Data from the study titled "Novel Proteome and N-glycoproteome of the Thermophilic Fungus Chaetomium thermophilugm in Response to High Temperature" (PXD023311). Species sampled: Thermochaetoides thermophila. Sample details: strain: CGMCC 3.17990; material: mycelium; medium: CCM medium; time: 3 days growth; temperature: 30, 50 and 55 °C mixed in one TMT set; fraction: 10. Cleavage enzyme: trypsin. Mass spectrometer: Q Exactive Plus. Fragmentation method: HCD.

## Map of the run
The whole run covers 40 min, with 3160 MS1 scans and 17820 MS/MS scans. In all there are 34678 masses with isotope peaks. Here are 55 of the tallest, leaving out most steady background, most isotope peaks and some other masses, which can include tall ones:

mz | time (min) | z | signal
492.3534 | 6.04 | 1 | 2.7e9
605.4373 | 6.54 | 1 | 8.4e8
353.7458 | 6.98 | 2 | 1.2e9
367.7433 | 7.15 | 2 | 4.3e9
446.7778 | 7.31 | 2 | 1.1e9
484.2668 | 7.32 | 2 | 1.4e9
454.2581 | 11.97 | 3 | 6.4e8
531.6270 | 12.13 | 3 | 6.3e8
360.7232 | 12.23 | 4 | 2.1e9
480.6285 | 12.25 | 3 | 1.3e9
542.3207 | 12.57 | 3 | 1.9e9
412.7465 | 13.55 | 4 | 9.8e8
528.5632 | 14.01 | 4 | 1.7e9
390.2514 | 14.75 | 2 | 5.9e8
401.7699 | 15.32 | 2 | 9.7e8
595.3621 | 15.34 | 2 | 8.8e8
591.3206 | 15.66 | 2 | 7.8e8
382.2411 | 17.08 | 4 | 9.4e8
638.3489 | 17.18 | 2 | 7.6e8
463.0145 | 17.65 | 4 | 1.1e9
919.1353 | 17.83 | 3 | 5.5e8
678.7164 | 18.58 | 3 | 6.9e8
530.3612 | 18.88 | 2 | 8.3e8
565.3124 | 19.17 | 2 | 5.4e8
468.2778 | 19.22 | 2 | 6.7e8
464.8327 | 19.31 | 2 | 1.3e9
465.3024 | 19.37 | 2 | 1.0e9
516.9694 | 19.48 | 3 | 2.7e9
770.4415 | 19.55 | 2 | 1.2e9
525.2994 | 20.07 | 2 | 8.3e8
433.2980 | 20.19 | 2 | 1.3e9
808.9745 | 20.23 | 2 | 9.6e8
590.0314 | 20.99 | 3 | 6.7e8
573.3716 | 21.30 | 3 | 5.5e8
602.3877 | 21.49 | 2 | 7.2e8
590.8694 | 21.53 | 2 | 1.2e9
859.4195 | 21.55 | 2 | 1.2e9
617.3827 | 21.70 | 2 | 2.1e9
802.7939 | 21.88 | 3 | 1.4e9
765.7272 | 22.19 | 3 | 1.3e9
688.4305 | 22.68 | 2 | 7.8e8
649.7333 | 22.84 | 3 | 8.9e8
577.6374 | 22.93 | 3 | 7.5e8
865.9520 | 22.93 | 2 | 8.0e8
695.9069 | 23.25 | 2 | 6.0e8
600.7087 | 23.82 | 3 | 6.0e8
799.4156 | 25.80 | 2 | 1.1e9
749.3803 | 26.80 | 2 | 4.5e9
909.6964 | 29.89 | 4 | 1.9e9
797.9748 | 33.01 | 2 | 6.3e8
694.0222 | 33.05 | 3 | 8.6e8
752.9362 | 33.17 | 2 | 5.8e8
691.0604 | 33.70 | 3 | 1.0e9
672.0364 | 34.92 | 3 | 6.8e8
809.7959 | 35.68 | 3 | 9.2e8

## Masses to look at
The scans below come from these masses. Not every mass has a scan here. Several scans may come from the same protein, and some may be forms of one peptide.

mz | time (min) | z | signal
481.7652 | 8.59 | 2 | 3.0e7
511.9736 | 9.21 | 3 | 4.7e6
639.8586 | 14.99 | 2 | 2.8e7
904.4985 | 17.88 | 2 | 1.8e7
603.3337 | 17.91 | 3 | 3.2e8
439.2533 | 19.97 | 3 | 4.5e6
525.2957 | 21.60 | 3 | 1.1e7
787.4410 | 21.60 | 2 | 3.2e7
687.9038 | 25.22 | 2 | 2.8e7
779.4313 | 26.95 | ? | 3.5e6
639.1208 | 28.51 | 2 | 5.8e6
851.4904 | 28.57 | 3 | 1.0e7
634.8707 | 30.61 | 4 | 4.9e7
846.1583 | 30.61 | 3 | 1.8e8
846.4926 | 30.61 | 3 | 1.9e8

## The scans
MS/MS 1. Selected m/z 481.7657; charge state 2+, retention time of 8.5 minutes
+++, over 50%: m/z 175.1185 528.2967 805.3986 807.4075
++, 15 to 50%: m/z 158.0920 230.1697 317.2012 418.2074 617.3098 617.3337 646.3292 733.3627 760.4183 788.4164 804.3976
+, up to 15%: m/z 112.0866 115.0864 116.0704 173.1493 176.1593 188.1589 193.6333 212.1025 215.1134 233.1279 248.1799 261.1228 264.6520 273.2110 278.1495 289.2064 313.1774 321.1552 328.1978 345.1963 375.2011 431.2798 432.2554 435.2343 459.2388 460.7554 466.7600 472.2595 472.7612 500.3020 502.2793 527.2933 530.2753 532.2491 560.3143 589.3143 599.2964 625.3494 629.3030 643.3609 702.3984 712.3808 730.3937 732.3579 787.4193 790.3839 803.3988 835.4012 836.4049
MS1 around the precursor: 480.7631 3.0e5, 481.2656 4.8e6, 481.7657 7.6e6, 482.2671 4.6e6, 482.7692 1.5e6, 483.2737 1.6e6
Best hit: [TMT6plex]-DGGASLGR with an M+1 precursor [confident, 99%]
Peak identities:
m/z 175.1185: y(1)
m/z 230.1697: tag ion
m/z 317.2012: a(1)
m/z 617.3337: y(7)
m/z 788.4164: b(7) iso1
m/z 617.3098: b(5)
m/z 158.0920: y(1)-NH3
m/z 730.3937: b(6)
m/z 787.4193: b(7)
m/z 472.7612: precursor-H2O²⁺ iso1
m/z 530.2753: b(4)
m/z 215.1134: y(2)-NH3
m/z 345.1963: b(1)
m/z 599.2964: b(5)-H2O
m/z 112.0866: imm R-NH3
m/z 472.2595: precursor-H2O²⁺
m/z 702.3984: a(6)
m/z 589.3143: a(5)
m/z 459.2388: b(3)
m/z 712.3808: b(6)-H2O
m/z 328.1978: y(3)-NH3
m/z 432.2554: y(4)
m/z 502.2793: a(4)
m/z 560.3143: y(6)

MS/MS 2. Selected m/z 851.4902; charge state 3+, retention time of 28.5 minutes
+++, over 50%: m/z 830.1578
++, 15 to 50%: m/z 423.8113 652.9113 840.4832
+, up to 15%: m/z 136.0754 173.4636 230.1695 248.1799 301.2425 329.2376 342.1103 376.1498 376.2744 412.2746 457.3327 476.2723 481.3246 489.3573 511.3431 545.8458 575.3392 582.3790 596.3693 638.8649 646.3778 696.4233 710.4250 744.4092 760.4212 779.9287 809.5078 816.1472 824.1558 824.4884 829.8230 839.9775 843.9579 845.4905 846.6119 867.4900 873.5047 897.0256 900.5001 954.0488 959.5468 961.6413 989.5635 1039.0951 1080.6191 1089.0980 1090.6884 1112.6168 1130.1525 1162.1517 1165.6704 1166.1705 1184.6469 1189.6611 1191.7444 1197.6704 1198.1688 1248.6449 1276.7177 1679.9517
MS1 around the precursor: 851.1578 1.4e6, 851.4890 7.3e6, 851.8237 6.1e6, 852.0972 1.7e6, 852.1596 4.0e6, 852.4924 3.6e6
Best hit: [TMT6plex]-VM[Oxidation]VANLPYDLTEDK[TMT6plex]LK[TMT6plex] [confident, 99%]
Peak identities:
m/z 830.1578: precursor-CH4SO³⁺
m/z 423.8113: y(3)²⁺
m/z 840.4832: y(10)²⁺
m/z 652.9113: y(7)²⁺
m/z 230.1695: tag ion
m/z 873.5047: b(6)
m/z 301.2425: a(1)
m/z 809.5078: b(6)-CH4SO
m/z 376.2744: y(1)
m/z 760.4212: b(5)
m/z 329.2376: b(1)
m/z 696.4233: b(5)-CH4SO
m/z 1080.6191: y(15)-CH4SO²⁺
m/z 845.4905: precursor-H2O³⁺
m/z 989.5635: y(13)²⁺
m/z 1184.6469: b(9)-CH4SO
m/z 376.1498: internal-PYD
m/z 954.0488: y(12)²⁺
m/z 489.3573: y(2)
m/z 897.0256: y(11)²⁺
m/z 481.3246: y(4)²⁺
m/z 846.6119: y(3)
m/z 710.4250: y(8)²⁺
m/z 136.0754: imm Y
m/z 596.3693: y(6)²⁺
m/z 575.3392: b(3)
m/z 511.3431: b(3)-CH4SO
m/z 1248.6449: b(9)
m/z 646.3778: b(4)
m/z 412.2746: b(2)-CH4SO
m/z 1090.6884: y(5)
m/z 1679.9517: y(10)
m/z 582.3790: b(4)-CH4SO
m/z 961.6413: y(4)
m/z 476.2723: b(2)
m/z 1039.0951: y(14)²⁺
m/z 1112.6168: y(15)²⁺
m/z 1089.0980: b(15)²⁺
m/z 545.8458: y(5)²⁺

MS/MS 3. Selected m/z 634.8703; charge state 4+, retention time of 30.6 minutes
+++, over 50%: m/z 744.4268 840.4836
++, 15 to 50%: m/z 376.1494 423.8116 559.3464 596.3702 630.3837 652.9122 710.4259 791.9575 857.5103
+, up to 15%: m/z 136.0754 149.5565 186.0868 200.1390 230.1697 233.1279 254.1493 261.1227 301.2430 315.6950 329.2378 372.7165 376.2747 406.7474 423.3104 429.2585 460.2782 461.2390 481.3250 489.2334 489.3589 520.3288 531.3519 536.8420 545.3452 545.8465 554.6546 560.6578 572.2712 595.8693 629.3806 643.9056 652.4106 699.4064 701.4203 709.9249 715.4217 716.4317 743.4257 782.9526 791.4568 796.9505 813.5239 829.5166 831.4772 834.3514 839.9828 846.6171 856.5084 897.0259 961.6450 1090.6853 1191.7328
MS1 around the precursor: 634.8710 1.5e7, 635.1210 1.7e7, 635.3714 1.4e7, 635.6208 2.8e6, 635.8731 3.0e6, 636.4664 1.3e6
Compared with scan 2, this peptide measures about 16.00 Da lighter. Recurring here: scan 2's y(4)²⁺, y(5), y(5)²⁺, y(6)²⁺, y(7)²⁺, y(8)²⁺, y(10)²⁺ and y(11)²⁺. Shifted by that mass: that scan's b(2) to 460.2782, b(3) to 559.3464, b(4) to 630.3837, b(5) to 744.4268, b(6) to 857.5103.
Best hit: [TMT6plex]-VMVANLPYDLTEDK[TMT6plex]LK[TMT6plex] [confident, 99%]
Peak identities:
m/z 744.4268: b(5)
m/z 840.4836: y(10)²⁺
m/z 710.4259: y(8)²⁺
m/z 791.9575: y(9)²⁺
m/z 630.3837: b(4)
m/z 596.3702: y(6)²⁺
m/z 652.9122: y(7)²⁺
m/z 559.3464: b(3)
m/z 857.5103: b(6)
m/z 376.1494: internal-PYD
m/z 423.8116: y(3)²⁺
m/z 233.1279: internal-PY-CO
m/z 460.2782: b(2)
m/z 545.8465: y(5)²⁺
m/z 560.6578: y(10)³⁺
m/z 716.4317: a(5)
m/z 481.3250: y(4)²⁺
m/z 376.2747: y(1)
m/z 230.1697: tag ion
m/z 831.4772: y(10)-H2O²⁺
m/z 329.2378: b(1)
m/z 829.5166: a(6)
m/z 489.3589: y(2)
m/z 186.0868: internal-AN
m/z 261.1227: internal-PY
m/z 701.4203: y(8)-H2O²⁺
m/z 489.2334: internal-LPYD
m/z 531.3519: a(3)
m/z 782.9526: y(9)-H2O²⁺
m/z 846.6171: y(3)
m/z 136.0754: imm Y
m/z 301.2430: a(1)
m/z 961.6450: y(4)
m/z 1191.7328: y(6)
m/z 715.4217: internal-EDK[TMT6plex]L
m/z 643.9056: y(7)-H2O²⁺
m/z 897.0259: y(11)²⁺
m/z 536.8420: y(5)-H2O²⁺
m/z 1090.6853: y(5)

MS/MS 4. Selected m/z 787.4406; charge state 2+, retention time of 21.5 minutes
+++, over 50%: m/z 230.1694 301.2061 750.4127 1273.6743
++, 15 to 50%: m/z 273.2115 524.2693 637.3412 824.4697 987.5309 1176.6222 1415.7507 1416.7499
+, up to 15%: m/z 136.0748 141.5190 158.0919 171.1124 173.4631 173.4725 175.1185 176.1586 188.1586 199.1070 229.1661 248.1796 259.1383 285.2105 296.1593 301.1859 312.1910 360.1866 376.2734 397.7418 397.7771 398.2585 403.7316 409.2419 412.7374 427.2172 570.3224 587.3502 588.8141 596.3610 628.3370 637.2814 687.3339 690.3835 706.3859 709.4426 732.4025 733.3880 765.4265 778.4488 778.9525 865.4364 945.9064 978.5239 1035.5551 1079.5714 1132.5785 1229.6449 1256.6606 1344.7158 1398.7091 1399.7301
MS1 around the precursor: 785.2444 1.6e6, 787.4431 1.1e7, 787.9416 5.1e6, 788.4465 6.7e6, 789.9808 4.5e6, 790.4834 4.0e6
Best hit: [TMT6plex]-APPTIDYPLTTR [confident, 99%]
Peak identities:
m/z 750.4127: y(6)
m/z 1273.6743: y(11)
m/z 301.2061: b(1)
m/z 230.1694: tag ion
m/z 637.3412: y(11)²⁺
m/z 273.2115: a(1)
m/z 824.4697: b(6)
m/z 1176.6222: y(10)
m/z 524.2693: internal-PPTID
m/z 987.5309: b(7)
m/z 175.1185: y(1)
m/z 587.3502: y(5)
m/z 865.4364: y(7)
m/z 1079.5714: y(9)
m/z 978.5239: y(8)
m/z 398.2585: b(2)
m/z 588.8141: y(10)²⁺
m/z 733.3880: y(6)-NH3
m/z 136.0748: imm Y
m/z 570.3224: y(5)-NH3
m/z 687.3339: internal-PPTIDY
m/z 427.2172: internal-PTID
m/z 259.1383: y(2)-NH3
m/z 628.3370: y(11)-H2O²⁺
m/z 596.3610: b(4)
m/z 171.1124: internal-PT-CO
m/z 709.4426: b(5)
m/z 732.4025: y(6)-H2O
m/z 312.1910: internal-PTI
m/z 296.1593: internal-PPT
m/z 199.1070: internal-PT
m/z 409.2419: internal-PPTI
m/z 360.1866: y(3)-NH3
m/z 158.0919: y(1)-NH3

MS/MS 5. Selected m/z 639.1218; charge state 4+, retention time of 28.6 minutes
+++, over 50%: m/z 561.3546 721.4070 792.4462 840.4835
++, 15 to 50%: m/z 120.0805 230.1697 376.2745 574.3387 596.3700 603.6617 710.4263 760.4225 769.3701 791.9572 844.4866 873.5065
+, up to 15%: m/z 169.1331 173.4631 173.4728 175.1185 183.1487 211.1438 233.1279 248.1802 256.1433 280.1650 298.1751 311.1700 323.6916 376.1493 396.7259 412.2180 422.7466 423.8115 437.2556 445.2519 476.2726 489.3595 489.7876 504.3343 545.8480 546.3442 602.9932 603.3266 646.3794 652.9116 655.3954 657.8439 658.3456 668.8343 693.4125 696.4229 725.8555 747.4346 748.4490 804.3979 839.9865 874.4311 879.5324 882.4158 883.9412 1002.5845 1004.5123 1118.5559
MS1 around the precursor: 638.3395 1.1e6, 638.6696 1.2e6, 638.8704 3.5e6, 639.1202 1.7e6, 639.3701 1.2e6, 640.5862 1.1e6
Best hit: [TMT6plex]-VM[Oxidation]VANLPYDLTEDK[TMT6plex]LK[TMT6plex] with an M+1 precursor [confident, 99%]
Peak identities:
m/z 840.4835: y(10)²⁺
m/z 760.4225: b(5)
m/z 376.2745: y(1)
m/z 710.4263: y(8)²⁺
m/z 791.9572: y(9)²⁺
m/z 230.1697: tag ion
m/z 873.5065: b(6)
m/z 596.3700: y(6)²⁺
m/z 652.9116: y(7)²⁺
m/z 476.2726: b(2)
m/z 646.3794: b(4)
m/z 423.8115: y(3)²⁺
m/z 696.4229: b(5)-CH4SO
m/z 376.1493: internal-PYD
m/z 489.3595: y(2)
m/z 545.8480: y(5)²⁺

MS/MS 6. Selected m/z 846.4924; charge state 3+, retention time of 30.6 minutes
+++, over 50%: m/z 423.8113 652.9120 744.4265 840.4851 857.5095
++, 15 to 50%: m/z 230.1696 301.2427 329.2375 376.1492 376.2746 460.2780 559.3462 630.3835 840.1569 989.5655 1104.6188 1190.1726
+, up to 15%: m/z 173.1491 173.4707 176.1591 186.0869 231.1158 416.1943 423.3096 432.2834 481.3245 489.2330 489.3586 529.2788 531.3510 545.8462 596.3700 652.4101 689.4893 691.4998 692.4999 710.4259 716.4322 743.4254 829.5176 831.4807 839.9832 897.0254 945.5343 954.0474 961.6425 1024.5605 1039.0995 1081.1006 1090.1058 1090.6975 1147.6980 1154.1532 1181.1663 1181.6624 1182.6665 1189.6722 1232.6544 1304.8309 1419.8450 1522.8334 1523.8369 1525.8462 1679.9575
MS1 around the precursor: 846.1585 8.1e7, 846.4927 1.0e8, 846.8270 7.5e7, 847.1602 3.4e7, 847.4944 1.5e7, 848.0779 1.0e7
Best hit: [TMT6plex]-VMVANLPYDLTEDK[TMT6plex]LK[TMT6plex] with an M+1 precursor [confident, 99%]
Peak identities:
m/z 840.4851: y(10)²⁺
m/z 857.5095: b(6)
m/z 744.4265: b(5)
m/z 423.8113: y(3)²⁺
m/z 652.9120: y(7)²⁺
m/z 230.1696: tag ion
m/z 329.2375: b(1)
m/z 460.2780: b(2)
m/z 559.3462: b(3)
m/z 630.3835: b(4)
m/z 376.2746: y(1)
m/z 989.5655: y(13)²⁺
m/z 301.2427: a(1)
m/z 376.1492: internal-PYD
m/z 840.1569: precursor-H2O³⁺
m/z 1104.6188: y(15)²⁺
m/z 897.0254: y(11)²⁺
m/z 1232.6544: b(9)
m/z 954.0474: y(12)²⁺
m/z 489.3586: y(2)
m/z 481.3245: y(4)²⁺
m/z 829.5176: a(6)
m/z 961.6425: y(4)
m/z 596.3700: y(6)²⁺
m/z 1039.0995: y(14)²⁺
m/z 831.4807: y(10)-H2O²⁺
m/z 531.3510: a(3)
m/z 1024.5605: b(14)²⁺
m/z 710.4259: y(8)²⁺
m/z 545.8462: y(5)²⁺
m/z 716.4322: a(5)
m/z 1081.1006: b(15)²⁺
m/z 416.1943: internal-MVAN
m/z 1419.8450: y(8)
m/z 489.2330: internal-LPYD
m/z 1679.9575: y(10)
m/z 186.0869: internal-AN
m/z 432.2834: a(2)
m/z 231.1158: internal-MV
m/z 945.5343: y(12)-NH3²⁺

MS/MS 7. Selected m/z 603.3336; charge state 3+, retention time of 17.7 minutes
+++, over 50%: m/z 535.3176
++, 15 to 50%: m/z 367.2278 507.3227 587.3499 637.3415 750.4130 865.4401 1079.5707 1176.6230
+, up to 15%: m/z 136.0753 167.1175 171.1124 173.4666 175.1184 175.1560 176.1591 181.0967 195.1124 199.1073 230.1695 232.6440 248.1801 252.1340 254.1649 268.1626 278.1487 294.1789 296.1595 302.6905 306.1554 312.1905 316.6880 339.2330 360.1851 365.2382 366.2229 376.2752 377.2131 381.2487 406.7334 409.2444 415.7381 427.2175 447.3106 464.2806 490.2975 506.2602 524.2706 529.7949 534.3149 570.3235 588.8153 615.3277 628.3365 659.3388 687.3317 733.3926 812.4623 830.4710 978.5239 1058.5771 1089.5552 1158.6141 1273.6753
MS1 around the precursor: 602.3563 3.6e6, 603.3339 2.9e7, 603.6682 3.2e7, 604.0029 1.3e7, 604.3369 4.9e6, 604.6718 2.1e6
Against scan 4, this peptide measures about 234.11 Da heavier. The peaks in common include that scan's y(6), y(7), y(8), y(9), y(10), y(10)²⁺, y(11) and y(11)²⁺. Shifted by that mass: scan 4's b(1) to 535.3176 (b(3) here), b(4) to 830.4710 (b(6) here), b(6) to 1058.5771 (b(8) here).
Best hit: [TMT6plex]-HPAPPTIDYPLTTR [confident, 99%]
Peak identities:
m/z 535.3176: b(3)
m/z 367.2278: b(1)
m/z 637.3415: y(11)²⁺
m/z 750.4130: y(6)
m/z 587.3499: y(5)
m/z 865.4401: y(7)
m/z 1176.6230: y(10)
m/z 507.3227: a(3)
m/z 1079.5707: y(9)
m/z 978.5239: y(8)
m/z 268.1626: b(3)²⁺
m/z 524.2706: internal-PPTID
m/z 230.1695: tag ion
m/z 464.2806: b(2)
m/z 278.1487: internal-PPT-H2O
m/z 588.8153: y(10)²⁺
m/z 296.1595: internal-PPT
m/z 339.2330: a(1)
m/z 294.1789: y(5)²⁺
m/z 136.0753: imm Y
m/z 199.1073: internal-PT
m/z 175.1184: y(1)
m/z 1158.6141: y(10)-H2O
m/z 1273.6753: y(11)
m/z 427.2175: internal-PTID
m/z 628.3365: y(11)-H2O²⁺
m/z 316.6880: b(4)²⁺
m/z 490.2975: y(4)
m/z 812.4623: b(6)-H2O
m/z 377.2131: y(3)
m/z 1058.5771: b(8)
m/z 406.7334: b(6)-H2O²⁺
m/z 171.1124: internal-PT-CO
m/z 570.3235: y(5)-NH3
m/z 232.6440: b(2)²⁺
m/z 195.1124: internal-PP
m/z 529.7949: b(8)²⁺
m/z 830.4710: b(6)
m/z 167.1175: internal-PP-CO
m/z 312.1905: internal-PTI
m/z 181.0967: internal-PT-H2O
m/z 687.3317: internal-PPTIDY
m/z 409.2444: internal-PPTI
m/z 360.1851: y(3)-NH3
m/z 415.7381: b(6)²⁺
m/z 733.3926: y(6)-NH3

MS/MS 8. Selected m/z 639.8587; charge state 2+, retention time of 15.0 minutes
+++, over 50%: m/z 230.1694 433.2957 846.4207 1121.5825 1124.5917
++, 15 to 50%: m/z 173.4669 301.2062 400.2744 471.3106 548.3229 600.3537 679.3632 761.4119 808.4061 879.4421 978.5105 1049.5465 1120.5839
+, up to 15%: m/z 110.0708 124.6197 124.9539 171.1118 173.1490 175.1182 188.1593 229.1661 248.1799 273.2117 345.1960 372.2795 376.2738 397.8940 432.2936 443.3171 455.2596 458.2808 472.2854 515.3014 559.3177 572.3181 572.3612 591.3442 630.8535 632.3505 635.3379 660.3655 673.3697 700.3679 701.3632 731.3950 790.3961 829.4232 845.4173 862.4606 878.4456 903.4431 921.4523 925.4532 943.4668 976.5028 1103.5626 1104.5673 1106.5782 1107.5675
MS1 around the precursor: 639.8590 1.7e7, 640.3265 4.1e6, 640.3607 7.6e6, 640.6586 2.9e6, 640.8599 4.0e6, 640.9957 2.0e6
Best hit: [TMT6plex]-AVAEMN[Deamidated]GK[TMT6plex] [confident, 99%]
Peak identities:
m/z 433.2957: y(2)
m/z 846.4207: b(6)
m/z 230.1694: tag ion
m/z 879.4421: y(6)
m/z 301.2062: b(1)
m/z 400.2744: b(2)
m/z 978.5105: y(7)
m/z 600.3537: b(4)
m/z 679.3632: y(4)
m/z 808.4061: y(5)
m/z 471.3106: b(3)
m/z 548.3229: y(3)
m/z 273.2117: a(1)
m/z 372.2795: a(2)
m/z 630.8535: precursor-H2O²⁺
m/z 731.3950: b(5)
m/z 376.2738: y(1)
m/z 903.4431: b(7)
m/z 572.3612: a(4)
m/z 171.1118: internal-VA
m/z 443.3171: a(3)
m/z 790.3961: y(5)-H2O

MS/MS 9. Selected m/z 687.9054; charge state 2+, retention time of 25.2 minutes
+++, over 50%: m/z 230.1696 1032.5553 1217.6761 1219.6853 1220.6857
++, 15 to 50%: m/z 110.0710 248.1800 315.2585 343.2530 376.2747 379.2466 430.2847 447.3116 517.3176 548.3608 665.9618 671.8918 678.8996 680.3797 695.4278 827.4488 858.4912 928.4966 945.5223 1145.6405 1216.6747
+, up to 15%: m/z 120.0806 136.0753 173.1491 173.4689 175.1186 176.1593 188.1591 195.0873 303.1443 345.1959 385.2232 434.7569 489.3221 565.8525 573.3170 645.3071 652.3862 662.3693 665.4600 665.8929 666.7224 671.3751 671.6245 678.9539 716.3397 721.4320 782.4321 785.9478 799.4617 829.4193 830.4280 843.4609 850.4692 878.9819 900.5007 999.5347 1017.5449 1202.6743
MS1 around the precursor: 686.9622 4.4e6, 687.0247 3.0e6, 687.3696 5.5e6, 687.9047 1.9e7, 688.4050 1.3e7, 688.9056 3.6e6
Best hit: [TMT6plex]-ISSYFTAK[TMT6plex] [confident, 99%]
Peak identities:
m/z 230.1696: tag ion
m/z 1032.5553: y(7)
m/z 376.2747: y(1)
m/z 343.2530: b(1)
m/z 315.2585: a(1)
m/z 695.4278: y(4)
m/z 548.3608: y(3)
m/z 680.3797: b(4)
m/z 447.3116: y(2)
m/z 827.4488: b(5)
m/z 517.3176: b(3)
m/z 430.2847: b(2)
m/z 945.5223: y(6)
m/z 678.8996: precursor-H2O²⁺
m/z 928.4966: b(6)
m/z 858.4912: y(5)
m/z 999.5347: b(7)
m/z 136.0753: imm Y
m/z 652.3862: a(4)
m/z 489.3221: a(3)
m/z 120.0806: imm F
m/z 900.5007: a(6)
m/z 662.3693: b(4)-H2O

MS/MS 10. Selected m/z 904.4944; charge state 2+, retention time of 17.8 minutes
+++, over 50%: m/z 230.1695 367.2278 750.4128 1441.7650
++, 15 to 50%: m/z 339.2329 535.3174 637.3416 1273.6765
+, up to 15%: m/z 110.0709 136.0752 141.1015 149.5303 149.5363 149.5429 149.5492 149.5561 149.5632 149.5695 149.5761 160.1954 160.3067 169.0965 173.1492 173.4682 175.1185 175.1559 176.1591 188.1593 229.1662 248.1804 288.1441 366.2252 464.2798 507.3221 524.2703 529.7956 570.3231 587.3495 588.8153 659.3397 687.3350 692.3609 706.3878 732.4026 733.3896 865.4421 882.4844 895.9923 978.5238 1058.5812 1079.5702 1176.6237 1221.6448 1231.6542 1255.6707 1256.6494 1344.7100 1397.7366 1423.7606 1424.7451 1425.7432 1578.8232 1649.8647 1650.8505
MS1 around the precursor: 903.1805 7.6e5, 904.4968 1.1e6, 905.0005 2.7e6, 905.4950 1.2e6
Same neutral mass as scan 7, at another charge and at about the same time. Shared peaks include scan 7's y(6), y(7), y(8), y(9), y(10), y(10)²⁺, y(11) and y(11)²⁺.
Best hit: [TMT6plex]-HPAPPTIDYPLTTR [confident, 99%]
Peak identities:
m/z 367.2278: b(1)
m/z 1441.7650: y(13)
m/z 230.1695: tag ion
m/z 750.4128: y(6)
m/z 1273.6765: y(11)
m/z 339.2329: a(1)
m/z 535.3174: b(3)
m/z 637.3416: y(11)²⁺
m/z 1058.5812: b(8)
m/z 1176.6237: y(10)
m/z 524.2703: internal-PPTID
m/z 587.3495: y(5)
m/z 507.3221: a(3)
m/z 464.2798: b(2)
m/z 175.1185: y(1)
m/z 1344.7100: y(12)
m/z 1256.6494: y(11)-NH3
m/z 865.4421: y(7)
m/z 1221.6448: b(9)
m/z 733.3896: y(6)-NH3
m/z 1425.7432: y(13)-NH3 iso1
m/z 1424.7451: y(13)-NH3
m/z 570.3231: y(5)-NH3
m/z 169.0965: internal-PA
m/z 978.5238: y(8)
m/z 588.8153: y(10)²⁺
m/z 1423.7606: y(13)-H2O
m/z 110.0709: imm H
m/z 1079.5702: y(9)
m/z 136.0752: imm Y
m/z 732.4026: y(6)-H2O
m/z 687.3350: internal-PPTIDY
m/z 141.1015: internal-PA-CO
m/z 1255.6707: y(11)-H2O
m/z 529.7956: b(8)²⁺

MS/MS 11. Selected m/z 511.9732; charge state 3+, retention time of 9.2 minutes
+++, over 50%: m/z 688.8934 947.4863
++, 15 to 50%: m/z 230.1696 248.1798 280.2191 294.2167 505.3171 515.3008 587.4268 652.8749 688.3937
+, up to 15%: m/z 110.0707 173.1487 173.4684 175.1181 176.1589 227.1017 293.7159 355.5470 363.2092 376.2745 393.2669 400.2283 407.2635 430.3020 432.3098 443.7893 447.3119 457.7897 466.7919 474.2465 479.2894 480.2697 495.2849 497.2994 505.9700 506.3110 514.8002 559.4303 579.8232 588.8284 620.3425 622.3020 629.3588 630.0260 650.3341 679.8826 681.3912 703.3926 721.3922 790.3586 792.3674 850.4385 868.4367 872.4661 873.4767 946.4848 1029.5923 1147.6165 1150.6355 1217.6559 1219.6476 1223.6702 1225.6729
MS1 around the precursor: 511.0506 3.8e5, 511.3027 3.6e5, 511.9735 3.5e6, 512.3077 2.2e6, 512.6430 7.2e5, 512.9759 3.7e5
Best hit: [TMT6plex]-K[TMT6plex]PETN[Deamidated]EK[TMT6plex] [confident, 99%]
Peak identities:
m/z 947.4863: y(6)
m/z 515.3008: b(5)²⁺
m/z 505.3171: y(2)
m/z 294.2167: b(1)²⁺
m/z 230.1696: tag ion
m/z 587.4268: b(1)
m/z 721.3922: y(4)
m/z 376.2745: y(1)
m/z 505.9700: precursor-H2O³⁺
m/z 407.2635: b(3)²⁺
m/z 620.3425: y(3)
m/z 474.2465: y(6)²⁺
m/z 579.8232: b(6)²⁺
m/z 850.4385: y(5)
m/z 457.7897: b(4)²⁺
m/z 1029.5923: b(5)
m/z 559.4303: a(1)

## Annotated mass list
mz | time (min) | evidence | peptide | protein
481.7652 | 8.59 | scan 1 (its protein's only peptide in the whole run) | [TMT6plex]-DGGASLGR with an M+1 precursor | Xylulose kinase (G0S4E8) (rests on one peptide)
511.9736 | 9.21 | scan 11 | [TMT6plex]-K[TMT6plex]PETN[Deamidated]EK[TMT6plex] | RRM domain-containing protein (G0S6C7)
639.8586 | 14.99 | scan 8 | [TMT6plex]-AVAEMN[Deamidated]GK[TMT6plex] | RRM domain-containing protein (G0S6C7)
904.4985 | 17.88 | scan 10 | [TMT6plex]-HPAPPTIDYPLTTR | Uncharacterized protein (G0S1G8)
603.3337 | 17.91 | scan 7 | [TMT6plex]-HPAPPTIDYPLTTR | Uncharacterized protein (G0S1G8)
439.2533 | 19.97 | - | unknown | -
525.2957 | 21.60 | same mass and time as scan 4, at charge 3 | [TMT6plex]-APPTIDYPLTTR | Uncharacterized protein (G0S1G8)
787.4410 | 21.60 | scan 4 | [TMT6plex]-APPTIDYPLTTR | Uncharacterized protein (G0S1G8)
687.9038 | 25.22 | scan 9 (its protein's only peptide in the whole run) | [TMT6plex]-ISSYFTAK[TMT6plex] | Xylulose kinase (G0S4E8) (rests on one peptide)
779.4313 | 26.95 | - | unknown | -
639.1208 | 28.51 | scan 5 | [TMT6plex]-VM[Oxidation]VANLPYDLTEDK[TMT6plex]LK[TMT6plex] with an M+1 precursor | RRM domain-containing protein (G0S6C7)
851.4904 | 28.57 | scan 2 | [TMT6plex]-VM[Oxidation]VANLPYDLTEDK[TMT6plex]LK[TMT6plex] | RRM domain-containing protein (G0S6C7)
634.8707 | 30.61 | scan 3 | [TMT6plex]-VMVANLPYDLTEDK[TMT6plex]LK[TMT6plex] | RRM domain-containing protein (G0S6C7)
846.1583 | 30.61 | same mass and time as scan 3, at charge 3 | [TMT6plex]-VMVANLPYDLTEDK[TMT6plex]LK[TMT6plex] | RRM domain-containing protein (G0S6C7)
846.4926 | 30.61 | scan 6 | [TMT6plex]-VMVANLPYDLTEDK[TMT6plex]LK[TMT6plex] with an M+1 precursor | RRM domain-containing protein (G0S6C7)

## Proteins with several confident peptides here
- Scans 1 and 9: 2 peptides of Xylulose kinase (CTHT_0022560, G0S4E8, Chaetomium thermophilum). These scans cover residues 255-270 of its 573 residues.
- Scans 2, 3, 5, 6, 8 and 11: 3 peptides of RRM domain-containing protein (CTHT_0034440, G0S6C7, Chaetomium thermophilum). These scans cover residues 130-136, 244-259 and 311-318 of its 369 residues.
- Scans 4, 7 and 10: 2 peptides of Uncharacterized protein (CTHT_0013550, G0S1G8, Chaetomium thermophilum). These scans cover residues 14-27 of its 291 residues.